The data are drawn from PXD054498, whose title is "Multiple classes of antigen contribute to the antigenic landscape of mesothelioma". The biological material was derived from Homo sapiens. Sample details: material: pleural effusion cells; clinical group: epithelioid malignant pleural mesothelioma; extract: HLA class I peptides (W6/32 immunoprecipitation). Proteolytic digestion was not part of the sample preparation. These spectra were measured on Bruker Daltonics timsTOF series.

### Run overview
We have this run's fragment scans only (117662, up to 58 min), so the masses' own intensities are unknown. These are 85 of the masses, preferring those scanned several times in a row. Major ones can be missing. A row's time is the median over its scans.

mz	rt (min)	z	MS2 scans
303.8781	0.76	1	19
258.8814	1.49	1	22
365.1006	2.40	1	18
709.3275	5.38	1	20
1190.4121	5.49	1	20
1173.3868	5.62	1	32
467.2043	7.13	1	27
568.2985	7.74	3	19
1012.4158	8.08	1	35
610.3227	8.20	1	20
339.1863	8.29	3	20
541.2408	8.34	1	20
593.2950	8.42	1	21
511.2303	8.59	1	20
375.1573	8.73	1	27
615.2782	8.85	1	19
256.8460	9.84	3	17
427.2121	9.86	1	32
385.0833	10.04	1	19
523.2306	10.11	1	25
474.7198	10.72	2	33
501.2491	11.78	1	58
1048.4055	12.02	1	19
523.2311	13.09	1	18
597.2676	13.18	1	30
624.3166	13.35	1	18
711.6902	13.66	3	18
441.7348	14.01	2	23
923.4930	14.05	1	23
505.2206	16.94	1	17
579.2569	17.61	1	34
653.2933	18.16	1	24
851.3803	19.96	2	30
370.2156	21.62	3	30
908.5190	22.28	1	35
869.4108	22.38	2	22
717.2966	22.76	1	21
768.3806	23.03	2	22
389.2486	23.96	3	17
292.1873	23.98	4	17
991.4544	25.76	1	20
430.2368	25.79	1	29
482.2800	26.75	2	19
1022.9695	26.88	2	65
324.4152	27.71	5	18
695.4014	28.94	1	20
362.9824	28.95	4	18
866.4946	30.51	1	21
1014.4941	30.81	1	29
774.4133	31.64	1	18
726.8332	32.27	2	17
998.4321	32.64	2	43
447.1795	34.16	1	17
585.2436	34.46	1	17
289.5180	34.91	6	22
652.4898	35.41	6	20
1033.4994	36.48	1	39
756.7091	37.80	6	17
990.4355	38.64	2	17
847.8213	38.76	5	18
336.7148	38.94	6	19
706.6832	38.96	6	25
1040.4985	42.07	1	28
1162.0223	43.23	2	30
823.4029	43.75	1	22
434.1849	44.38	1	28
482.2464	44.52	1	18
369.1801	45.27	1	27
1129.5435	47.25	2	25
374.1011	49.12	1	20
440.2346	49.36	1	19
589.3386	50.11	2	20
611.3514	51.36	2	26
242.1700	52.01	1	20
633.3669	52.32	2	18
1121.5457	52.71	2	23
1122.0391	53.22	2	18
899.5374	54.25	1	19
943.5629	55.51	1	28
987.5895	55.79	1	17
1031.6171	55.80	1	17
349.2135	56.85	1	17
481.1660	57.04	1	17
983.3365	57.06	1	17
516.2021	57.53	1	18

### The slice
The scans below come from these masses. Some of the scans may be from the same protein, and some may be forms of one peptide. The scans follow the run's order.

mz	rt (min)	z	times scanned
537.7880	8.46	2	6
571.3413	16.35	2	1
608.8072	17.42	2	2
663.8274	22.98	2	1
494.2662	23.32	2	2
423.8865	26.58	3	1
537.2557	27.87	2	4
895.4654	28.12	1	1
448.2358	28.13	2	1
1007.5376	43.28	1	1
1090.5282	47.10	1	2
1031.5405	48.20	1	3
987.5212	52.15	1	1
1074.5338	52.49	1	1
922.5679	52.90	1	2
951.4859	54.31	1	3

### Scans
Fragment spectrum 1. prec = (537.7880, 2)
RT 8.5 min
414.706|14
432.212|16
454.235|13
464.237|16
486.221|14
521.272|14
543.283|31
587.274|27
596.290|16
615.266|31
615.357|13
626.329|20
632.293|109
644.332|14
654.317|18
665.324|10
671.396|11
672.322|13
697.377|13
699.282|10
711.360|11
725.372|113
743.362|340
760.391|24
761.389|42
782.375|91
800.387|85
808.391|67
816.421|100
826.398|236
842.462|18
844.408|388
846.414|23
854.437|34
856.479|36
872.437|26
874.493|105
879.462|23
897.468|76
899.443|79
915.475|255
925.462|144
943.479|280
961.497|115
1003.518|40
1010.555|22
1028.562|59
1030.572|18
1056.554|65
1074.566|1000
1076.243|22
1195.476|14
Sequence: AEEREKTVL - high, 99%
From: Cingulin (CGN, Q9P2M7)
Explained peaks:
b_4	486.221
int. EREK	543.283
a_5	587.274
b_5	615.266
b_6	743.362
a_7	816.421
b_7-H2O	826.398
b_7	844.408
y_7-H2O	856.479
y_7	874.493
a_8	915.475
b_8-H2O	925.462
b_8	943.479
y_8	1003.518
parent	1074.566

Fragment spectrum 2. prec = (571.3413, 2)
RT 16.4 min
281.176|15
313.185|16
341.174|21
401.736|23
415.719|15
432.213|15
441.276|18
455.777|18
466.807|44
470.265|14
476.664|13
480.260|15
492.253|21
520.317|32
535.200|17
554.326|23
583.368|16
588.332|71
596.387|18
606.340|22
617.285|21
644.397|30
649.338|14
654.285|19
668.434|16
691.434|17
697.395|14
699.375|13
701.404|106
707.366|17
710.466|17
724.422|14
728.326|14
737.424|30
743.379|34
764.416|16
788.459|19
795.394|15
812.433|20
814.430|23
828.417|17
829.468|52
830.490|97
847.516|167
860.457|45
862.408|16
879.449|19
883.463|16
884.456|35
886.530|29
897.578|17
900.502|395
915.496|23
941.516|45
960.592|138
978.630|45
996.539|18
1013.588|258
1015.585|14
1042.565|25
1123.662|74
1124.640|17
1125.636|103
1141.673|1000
Sequence: KLAQIRHIY - high, 99%
From: Pre-B-cell leukemia transcription factor 2 (PBX2, P40425)
Explained peaks:
int. LAQ	313.185
y_3	432.213
b_4	441.276
y_4	588.332
y_5	701.404
b_6	710.466
y_6-NH3	812.433
y_6	829.468
b_7-NH3	830.490
b_7	847.516
y_7-NH3	883.463
y_7	900.502
b_8	960.592
y_8-NH3	996.539
y_8	1013.588
parent	1141.673

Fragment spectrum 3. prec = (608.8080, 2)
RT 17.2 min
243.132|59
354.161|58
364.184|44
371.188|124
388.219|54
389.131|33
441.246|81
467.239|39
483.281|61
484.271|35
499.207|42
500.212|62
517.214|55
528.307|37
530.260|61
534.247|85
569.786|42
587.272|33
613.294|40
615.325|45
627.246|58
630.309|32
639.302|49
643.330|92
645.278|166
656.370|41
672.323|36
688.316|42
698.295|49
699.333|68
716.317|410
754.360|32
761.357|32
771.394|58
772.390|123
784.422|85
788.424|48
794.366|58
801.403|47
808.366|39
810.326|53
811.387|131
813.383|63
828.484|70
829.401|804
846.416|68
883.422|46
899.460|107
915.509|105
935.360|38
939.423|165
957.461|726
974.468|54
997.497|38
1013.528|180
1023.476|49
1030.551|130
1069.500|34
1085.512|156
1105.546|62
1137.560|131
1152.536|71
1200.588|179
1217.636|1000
Sequence: GEDSKQALQQL - high, 99%
From: Cingulin (CGN, Q9P2M7)
Explained peaks:
y_2-NH3	243.132
y_3-NH3	371.188
y_3	388.219
b_4	389.131
int. QALQ	441.246
y_4-NH3	484.271
b_5-H2O	499.207
b_5	517.214
b_10-H2O++	534.247
b_6	645.278
a_7	688.316
b_7-H2O	698.295
b_7	716.317
a_8	801.403
b_8-H2O	811.387
y_7	828.484
b_8	829.401
y_8	915.509
b_9	957.461
y_9-NH3	1013.528
y_9	1030.551
b_10	1085.512

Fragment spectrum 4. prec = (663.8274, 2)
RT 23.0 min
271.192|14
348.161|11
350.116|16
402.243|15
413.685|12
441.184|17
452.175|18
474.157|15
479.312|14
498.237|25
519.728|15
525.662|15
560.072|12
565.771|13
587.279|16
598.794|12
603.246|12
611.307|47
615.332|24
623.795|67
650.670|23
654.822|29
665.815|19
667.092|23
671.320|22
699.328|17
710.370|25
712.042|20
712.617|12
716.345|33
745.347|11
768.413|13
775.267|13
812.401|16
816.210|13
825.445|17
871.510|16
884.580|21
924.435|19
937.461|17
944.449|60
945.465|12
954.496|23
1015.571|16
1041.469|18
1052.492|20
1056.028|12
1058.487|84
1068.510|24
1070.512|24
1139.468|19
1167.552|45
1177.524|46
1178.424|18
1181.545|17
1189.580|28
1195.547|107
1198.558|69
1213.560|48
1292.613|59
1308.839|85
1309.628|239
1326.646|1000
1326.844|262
Sequence: KEDETLLDNHL - high, 99%
From: Solute carrier family 45 member 4 (SLC45A4, Q5BKX6)
Explained peaks:
y_4	498.237
b_5	603.246
y_5	611.307
parent-H2O++	654.822
b_6-NH3	699.328
b_6	716.345
b_7-NH3	812.401
y_7	825.445
y_8-NH3	937.461
b_8	944.449
b_8 iso1	945.465
y_8	954.496
b_9-NH3	1041.469
y_9-NH3	1052.492
b_9	1058.487
a_10	1167.552
b_10-H2O	1177.524
y_10-NH3	1181.545
b_10	1195.547
y_10	1198.558
parent	1326.646

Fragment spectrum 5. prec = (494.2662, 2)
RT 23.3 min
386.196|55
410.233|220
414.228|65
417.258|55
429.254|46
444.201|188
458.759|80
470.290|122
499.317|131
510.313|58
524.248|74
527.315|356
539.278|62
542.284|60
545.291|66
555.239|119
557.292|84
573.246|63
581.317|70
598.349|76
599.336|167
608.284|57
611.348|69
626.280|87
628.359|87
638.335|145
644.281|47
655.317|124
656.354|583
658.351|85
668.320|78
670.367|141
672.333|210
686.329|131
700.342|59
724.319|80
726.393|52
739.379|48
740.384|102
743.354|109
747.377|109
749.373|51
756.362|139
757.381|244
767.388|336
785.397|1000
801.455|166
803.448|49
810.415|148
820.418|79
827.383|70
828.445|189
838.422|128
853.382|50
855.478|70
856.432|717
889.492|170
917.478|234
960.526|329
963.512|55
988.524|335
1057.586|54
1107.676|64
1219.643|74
Sequence: GEKVLEEAL - high, 99%
From: A-kinase anchor protein 1, mitochondrial (AKAP1, Q92667)
Explained peaks:
b_4	414.228
int. EKVL	470.290
a_5	499.317
b_5	527.315
a_6	628.359
b_6-H2O	638.335
b_6	656.354
b_7-H2O	767.388
b_7	785.397
y_7	801.455
a_8	828.445
b_8-H2O	838.422
b_8	856.432

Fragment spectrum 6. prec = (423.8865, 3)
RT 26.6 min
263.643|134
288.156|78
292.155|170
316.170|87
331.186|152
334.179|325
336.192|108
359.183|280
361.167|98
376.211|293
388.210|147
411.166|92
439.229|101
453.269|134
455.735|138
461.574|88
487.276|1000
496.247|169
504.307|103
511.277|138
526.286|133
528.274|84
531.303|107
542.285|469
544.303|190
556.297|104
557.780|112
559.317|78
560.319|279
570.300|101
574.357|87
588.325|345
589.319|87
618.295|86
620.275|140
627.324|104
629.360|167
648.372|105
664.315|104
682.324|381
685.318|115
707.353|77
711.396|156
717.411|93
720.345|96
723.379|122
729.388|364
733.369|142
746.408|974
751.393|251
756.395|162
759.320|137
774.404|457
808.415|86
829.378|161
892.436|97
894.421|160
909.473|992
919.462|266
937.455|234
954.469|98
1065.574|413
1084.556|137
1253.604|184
Sequence: RVCKTWYKW - fairly high, 90%
From: Lysine-specific demethylase 2A (KDM2A, Q9Y2K7)
Explained peaks:
y_2-NH3	316.170
a_3	331.186
b_3	359.183
b_4	487.276
y_3	496.247
b_5-H2O	570.300
b_5	588.325
b_5 iso1	589.319
y_4-H2O	664.315
y_4	682.324
a_6	746.408
b_6-H2O	756.395
b_6	774.404
y_6-NH3	894.421
a_7	909.473
b_7-H2O	919.462
b_7	937.455
b_8	1065.574

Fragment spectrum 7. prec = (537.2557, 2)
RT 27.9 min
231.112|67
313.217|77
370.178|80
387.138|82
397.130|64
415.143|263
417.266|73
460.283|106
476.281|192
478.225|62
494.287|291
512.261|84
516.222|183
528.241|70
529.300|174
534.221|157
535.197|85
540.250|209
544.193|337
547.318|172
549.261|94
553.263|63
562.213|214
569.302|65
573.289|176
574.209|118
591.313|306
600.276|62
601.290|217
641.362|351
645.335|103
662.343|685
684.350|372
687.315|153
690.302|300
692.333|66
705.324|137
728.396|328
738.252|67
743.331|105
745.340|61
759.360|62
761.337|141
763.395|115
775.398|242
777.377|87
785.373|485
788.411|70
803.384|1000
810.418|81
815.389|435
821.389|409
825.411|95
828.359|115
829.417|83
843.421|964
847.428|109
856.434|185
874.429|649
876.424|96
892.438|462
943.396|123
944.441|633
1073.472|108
Sequence: ETDSFKLAY - high, 99%
From: Synergin gamma (SYNRG, Q9UMZ2)
Explained peaks:
int. KLA	313.217
b_4-H2O	415.143
int. FKLA	460.283
y_4-H2O	476.281
int. DSFK	478.225
y_4	494.287
parent-H2O++	528.241
b_5-H2O	562.213
y_5	641.362
b_6-H2O	690.302
y_6	728.396
b_7-H2O	803.384
b_7	821.389
y_7-H2O	825.411
y_7	843.421
b_8-H2O	874.429
b_8	892.438

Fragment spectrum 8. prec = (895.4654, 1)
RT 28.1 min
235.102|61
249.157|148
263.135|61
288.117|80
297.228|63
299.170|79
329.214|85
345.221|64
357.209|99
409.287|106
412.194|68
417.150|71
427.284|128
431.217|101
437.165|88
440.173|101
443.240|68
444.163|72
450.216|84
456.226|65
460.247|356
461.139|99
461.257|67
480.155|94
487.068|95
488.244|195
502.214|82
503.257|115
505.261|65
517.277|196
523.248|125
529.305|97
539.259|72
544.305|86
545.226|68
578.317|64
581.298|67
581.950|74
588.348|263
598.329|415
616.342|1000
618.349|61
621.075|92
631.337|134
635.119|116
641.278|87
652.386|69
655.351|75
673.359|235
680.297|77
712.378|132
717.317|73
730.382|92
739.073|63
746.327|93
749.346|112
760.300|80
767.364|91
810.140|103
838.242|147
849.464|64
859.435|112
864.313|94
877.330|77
Sequence: KMLSGVGGF - high, 99%
From: HLA class II histocompatibility antigen, DRB1 beta chain (HLA-DRB1, P01911) (or a close relative)
Explained peaks:
a_3	345.221
int. LSGV	357.209
b_4	460.247
b_4 iso1	461.257
b_5	517.277
y_6	523.248
a_6	588.348
b_6-H2O	598.329
b_6	616.342
b_7-H2O	655.351
b_7	673.359
b_8-H2O	712.378
b_8	730.382
y_8-H2O	749.346
y_8	767.364

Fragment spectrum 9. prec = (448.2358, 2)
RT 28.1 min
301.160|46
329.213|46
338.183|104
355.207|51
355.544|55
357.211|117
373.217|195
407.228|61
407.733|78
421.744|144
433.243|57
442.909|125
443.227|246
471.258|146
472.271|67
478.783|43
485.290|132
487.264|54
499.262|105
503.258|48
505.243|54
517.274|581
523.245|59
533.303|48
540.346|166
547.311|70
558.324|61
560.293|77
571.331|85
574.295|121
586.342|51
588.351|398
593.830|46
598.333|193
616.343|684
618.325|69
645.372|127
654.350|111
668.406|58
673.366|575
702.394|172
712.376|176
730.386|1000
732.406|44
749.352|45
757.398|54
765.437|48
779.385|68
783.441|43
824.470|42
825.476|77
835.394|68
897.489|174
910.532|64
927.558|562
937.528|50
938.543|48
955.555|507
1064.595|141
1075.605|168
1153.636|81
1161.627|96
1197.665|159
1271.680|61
Same neutral mass as scan 8, at another charge and at about the same time. Recurring here: that scan's b_5, b_6, b_7, b_8 and y_6.
Sequence: KMLSGVGGF - high, 99%
From: HLA class II histocompatibility antigen, DRB1 beta chain (HLA-DRB1, P01911) (or a close relative)
Explained peaks:
b_3-H2O	355.207
int. LSGV	357.211
b_3	373.217
b_4-NH3	443.227
b_5-H2O	499.262
y_6-H2O	505.243
b_5	517.274
y_6	523.245
a_6	588.351
b_6-H2O	598.333
b_6	616.343
y_7-H2O	618.325
a_7	645.372
b_7	673.366
a_8	702.394
b_8-H2O	712.376
b_8	730.386
y_8-H2O	749.352

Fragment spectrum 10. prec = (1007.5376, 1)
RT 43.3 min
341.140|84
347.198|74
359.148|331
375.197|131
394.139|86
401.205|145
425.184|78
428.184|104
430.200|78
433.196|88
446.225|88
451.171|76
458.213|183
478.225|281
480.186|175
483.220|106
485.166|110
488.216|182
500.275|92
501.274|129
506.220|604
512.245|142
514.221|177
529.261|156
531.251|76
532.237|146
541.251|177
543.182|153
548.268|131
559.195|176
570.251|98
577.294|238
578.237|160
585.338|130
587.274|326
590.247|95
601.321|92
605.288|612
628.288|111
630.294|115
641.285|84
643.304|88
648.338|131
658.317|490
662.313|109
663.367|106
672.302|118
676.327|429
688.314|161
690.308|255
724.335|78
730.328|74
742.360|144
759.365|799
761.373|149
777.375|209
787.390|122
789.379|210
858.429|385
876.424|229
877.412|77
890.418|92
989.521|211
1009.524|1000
Sequence: TEQFVATVL - fairly high, 95%
From: Integrator complex assembly factor BRAT1 (BRAT1, Q6PJG6)
Explained peaks:
b_3	359.148
int. QFV	375.197
a_4	478.225
b_4-H2O	488.216
b_4	506.220
a_5	577.294
b_5-H2O	587.274
b_5	605.288
a_6	648.338
b_6-H2O	658.317
b_6	676.327
b_7-H2O	759.365
b_7	777.375
b_8-H2O	858.429
b_8	876.424
parent-H2O	989.521

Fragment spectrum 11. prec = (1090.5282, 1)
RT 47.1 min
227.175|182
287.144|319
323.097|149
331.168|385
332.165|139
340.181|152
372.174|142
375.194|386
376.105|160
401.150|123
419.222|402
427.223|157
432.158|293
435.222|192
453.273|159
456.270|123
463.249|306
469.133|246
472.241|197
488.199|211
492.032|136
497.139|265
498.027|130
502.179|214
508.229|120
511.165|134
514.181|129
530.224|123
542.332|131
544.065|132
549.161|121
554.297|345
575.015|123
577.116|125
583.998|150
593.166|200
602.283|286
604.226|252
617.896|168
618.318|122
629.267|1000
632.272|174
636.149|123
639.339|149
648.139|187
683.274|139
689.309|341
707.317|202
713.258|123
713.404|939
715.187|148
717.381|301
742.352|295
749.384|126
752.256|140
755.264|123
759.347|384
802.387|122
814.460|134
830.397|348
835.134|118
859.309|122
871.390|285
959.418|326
Sequence: M(ox)ETPELIEL - fairly high, 90%
From: Splicing factor 3B subunit 2 (SF3B2, Q13435)
Explained peaks:
b_5	604.226
y_6	713.404
a_7	802.387
y_7	814.460
b_7	830.397
b_8	959.418

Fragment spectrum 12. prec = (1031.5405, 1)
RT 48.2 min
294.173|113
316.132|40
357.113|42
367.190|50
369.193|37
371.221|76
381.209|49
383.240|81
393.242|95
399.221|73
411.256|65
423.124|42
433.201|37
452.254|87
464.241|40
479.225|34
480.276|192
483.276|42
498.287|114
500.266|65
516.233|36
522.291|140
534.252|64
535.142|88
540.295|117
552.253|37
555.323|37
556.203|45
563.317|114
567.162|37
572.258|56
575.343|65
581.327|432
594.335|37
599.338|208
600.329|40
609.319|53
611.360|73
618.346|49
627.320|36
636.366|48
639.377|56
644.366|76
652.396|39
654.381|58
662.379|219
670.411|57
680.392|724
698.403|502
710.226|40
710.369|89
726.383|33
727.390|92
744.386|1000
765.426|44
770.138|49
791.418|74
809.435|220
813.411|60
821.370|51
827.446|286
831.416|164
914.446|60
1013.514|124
Sequence: VTSPLTVEW - high, 99%
From: HLA class II histocompatibility antigen, DRB1 beta chain (HLA-DRB1, P01911) (or a close relative)
Explained peaks:
y_2-H2O	316.132
b_4-H2O	367.190
int. TSPL	399.221
int. PLTV	411.256
y_3	433.201
b_5-H2O	480.276
b_5	498.287
y_4-H2O	516.233
y_4	534.252
int. PLTVE	540.295
b_6-H2O	581.327
b_6	599.338
a_7	670.411
b_7-H2O	680.392
b_7	698.403
y_6-H2O	726.383
y_6	744.386
b_8-H2O	809.435
y_7-H2O	813.411
b_8	827.446
y_7	831.416
y_8-H2O	914.446
parent-H2O	1013.514

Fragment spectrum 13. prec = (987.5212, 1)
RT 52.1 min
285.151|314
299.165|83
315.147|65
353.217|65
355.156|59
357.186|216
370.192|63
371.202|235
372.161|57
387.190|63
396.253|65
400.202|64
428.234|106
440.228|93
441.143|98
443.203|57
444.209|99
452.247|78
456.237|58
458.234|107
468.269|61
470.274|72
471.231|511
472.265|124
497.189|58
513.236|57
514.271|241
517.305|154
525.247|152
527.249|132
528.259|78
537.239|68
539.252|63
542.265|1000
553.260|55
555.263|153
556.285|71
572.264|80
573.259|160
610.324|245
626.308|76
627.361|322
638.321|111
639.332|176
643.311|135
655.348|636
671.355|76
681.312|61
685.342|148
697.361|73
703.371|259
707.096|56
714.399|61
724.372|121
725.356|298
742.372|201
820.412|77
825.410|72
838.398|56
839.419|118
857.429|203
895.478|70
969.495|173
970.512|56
Sequence: NAVWALSNL - high, 99%
From: Importin subunit alpha-7 (KPNA6, O60684) (or a close relative)
Explained peaks:
b_3	285.151
int. AVW	357.186
int. WAL	371.202
y_4-H2O	428.234
int. WALS	458.234
int. VWAL	470.274
b_4	471.231
a_5	514.271
y_5	517.305
b_5-NH3	525.247
b_5	542.265
a_6	627.361
b_6-NH3	638.321
b_6	655.348
y_6-H2O	685.342
y_6	703.371
b_7-H2O	724.372
b_7-NH3	725.356
b_7	742.372
b_8-H2O	838.398
parent-H2O	969.495
parent-H2O iso1	970.512

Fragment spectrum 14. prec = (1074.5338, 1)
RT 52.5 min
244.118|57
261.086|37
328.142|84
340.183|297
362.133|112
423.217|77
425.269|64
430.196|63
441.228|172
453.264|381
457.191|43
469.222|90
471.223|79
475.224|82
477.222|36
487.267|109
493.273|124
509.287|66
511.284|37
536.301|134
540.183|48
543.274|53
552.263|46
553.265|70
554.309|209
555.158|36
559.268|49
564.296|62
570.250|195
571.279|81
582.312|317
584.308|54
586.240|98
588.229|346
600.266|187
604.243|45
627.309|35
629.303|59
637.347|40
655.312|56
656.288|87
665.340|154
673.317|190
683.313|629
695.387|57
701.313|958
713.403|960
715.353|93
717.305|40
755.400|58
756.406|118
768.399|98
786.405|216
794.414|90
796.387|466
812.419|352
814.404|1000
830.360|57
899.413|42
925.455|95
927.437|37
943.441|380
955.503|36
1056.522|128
Relative to scan 11, this peptide measures about 15.99 Da lighter. Recurring here: scan 11's y_6. Moved by the same mass: scan 11's b_5 to 588.229, b_7 to 814.404, b_8 to 943.441.
Sequence: METPELIEL - high, 99%
From: Splicing factor 3B subunit 2 (SF3B2, Q13435)
Explained peaks:
b_2	261.086
int. PEL	340.183
b_3	362.133
int. TPEL	441.228
int. PELI	453.264
int. ETPE	457.191
int. PELIE	582.312
b_5	588.229
a_6	673.317
b_6-H2O	683.313
y_6-H2O	695.387
b_6	701.313
y_6	713.403
a_7	786.405
b_7-H2O	796.387
b_7	814.404
b_8	943.441
parent-H2O	1056.522

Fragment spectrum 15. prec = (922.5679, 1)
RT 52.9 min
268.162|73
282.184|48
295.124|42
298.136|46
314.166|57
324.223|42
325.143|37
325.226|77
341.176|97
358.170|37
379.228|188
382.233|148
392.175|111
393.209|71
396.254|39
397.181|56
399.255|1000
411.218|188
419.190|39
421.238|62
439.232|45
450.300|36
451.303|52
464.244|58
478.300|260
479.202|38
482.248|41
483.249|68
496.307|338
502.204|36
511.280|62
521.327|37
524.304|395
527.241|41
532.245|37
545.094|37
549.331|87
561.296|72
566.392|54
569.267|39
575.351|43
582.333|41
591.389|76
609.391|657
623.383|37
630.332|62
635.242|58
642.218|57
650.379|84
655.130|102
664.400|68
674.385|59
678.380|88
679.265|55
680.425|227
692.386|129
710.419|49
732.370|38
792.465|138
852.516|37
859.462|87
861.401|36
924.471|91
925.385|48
Sequence: LEAPLPAVL - fairly high, 90%
From: Nucleic acid dioxygenase ALKBH1 (ALKBH1, Q13686)
Explained peaks:
int. PAV	268.162
int. EAP	298.136
b_3	314.166
int. APLP	379.228
b_4-H2O	393.209
y_4	399.255
b_4	411.218
int. PLPAV	478.300
a_5	496.307
b_5	524.304
y_6	609.391
a_7	664.400
b_7-H2O	674.385
y_7	680.425
b_7	692.386

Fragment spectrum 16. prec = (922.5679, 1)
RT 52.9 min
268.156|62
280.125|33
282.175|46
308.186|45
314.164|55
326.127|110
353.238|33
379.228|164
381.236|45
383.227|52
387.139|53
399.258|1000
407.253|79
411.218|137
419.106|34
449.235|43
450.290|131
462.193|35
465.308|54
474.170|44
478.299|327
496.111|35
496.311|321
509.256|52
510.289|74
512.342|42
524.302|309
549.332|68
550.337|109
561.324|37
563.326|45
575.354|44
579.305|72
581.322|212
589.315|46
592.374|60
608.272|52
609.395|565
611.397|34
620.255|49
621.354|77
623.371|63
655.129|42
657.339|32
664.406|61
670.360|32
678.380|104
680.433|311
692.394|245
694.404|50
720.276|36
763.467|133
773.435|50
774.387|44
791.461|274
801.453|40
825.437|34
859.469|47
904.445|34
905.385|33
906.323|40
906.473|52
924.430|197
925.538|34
Same precursor as scan 15 and at about the same time. Recurring here: scan 15's b_3, b_4, b_5, b_7, y_4, y_6 and y_7.
Sequence: LEAPLPAVL - fairly high, 90%
From: Nucleic acid dioxygenase ALKBH1 (ALKBH1, Q13686)
Explained peaks:
int. APL	282.175
b_3	314.164
int. APLP	379.228
a_4	383.227
y_4	399.258
b_4	411.218
int. PLPAV	478.299
a_5	496.311
y_5	512.342
b_5	524.302
y_6	609.395
b_6	621.354
a_7	664.406
y_7	680.433
b_7	692.394
a_8	763.467
b_8-H2O	773.435
b_8	791.461

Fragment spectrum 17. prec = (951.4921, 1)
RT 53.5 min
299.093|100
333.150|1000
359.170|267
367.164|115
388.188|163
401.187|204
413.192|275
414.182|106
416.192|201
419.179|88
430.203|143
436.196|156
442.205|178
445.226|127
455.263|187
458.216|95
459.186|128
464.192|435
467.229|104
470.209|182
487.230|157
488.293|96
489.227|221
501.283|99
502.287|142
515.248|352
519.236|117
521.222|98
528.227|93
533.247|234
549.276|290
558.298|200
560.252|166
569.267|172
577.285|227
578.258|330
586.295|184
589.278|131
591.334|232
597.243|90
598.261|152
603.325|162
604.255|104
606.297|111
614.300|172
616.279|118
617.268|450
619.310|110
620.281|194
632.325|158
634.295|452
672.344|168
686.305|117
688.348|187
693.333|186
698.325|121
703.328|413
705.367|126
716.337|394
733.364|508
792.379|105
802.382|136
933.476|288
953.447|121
Sequence: FANMLGVSL - high, 99%
From: Dolichyl-diphosphooligosaccharide--protein glycosyltransferase subunit 4 (OST4, P0C6T2)
Explained peaks:
b_3	333.150
int. NML	359.170
int. NMLG	416.192
int. ANML	430.203
a_4	436.196
b_4	464.192
y_5	488.293
a_5	549.276
b_5-NH3	560.252
b_5	577.285
a_6	606.297
b_6-H2O	616.279
b_6-NH3	617.268
b_6	634.295
a_7	705.367
b_7-NH3	716.337
b_7	733.364
b_8-H2O	802.382
parent-H2O	933.476

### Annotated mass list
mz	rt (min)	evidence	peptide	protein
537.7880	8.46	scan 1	AEEREKTVL	CGN
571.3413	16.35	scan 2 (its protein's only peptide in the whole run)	KLAQIRHIY	PBX2 (rests on one peptide)
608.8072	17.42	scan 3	GEDSKQALQQL	CGN
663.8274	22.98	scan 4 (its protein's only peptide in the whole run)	KEDETLLDNHL	SLC45A4 (rests on one peptide)
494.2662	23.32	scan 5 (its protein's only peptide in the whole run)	GEKVLEEAL	AKAP1 (rests on one peptide)
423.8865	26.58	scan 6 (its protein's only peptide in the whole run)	RVCKTWYKW	KDM2A (rests on one peptide)
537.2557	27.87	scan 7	ETDSFKLAY	SYNRG
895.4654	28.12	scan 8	KMLSGVGGF	HLA-DRB1 (or a close relative)
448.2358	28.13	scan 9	KMLSGVGGF	HLA-DRB1 (or a close relative)
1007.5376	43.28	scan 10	TEQFVATVL	BRAT1
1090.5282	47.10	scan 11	M(ox)ETPELIEL	SF3B2
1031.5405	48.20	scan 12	VTSPLTVEW	HLA-DRB1 (or a close relative)
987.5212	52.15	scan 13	NAVWALSNL	KPNA6 (or a close relative)
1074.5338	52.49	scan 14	METPELIEL	SF3B2
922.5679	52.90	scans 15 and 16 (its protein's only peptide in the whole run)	LEAPLPAVL	ALKBH1 (rests on one peptide)
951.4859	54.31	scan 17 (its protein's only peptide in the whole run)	FANMLGVSL	OST4 (rests on one peptide)

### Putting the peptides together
- Scans 1 and 3: 2 peptides of Cingulin (CGN, Q9P2M7). These scans cover residues 862-872 and 1063-1071 of its 1203 residues.
- Scans 8, 9 and 12: 2 peptides of HLA class II histocompatibility antigen, DRB1 beta chain (HLA-DRB1, P01911). These scans cover residues 209-217 and 227-235 of its 266 residues. Each could also come from a close relative.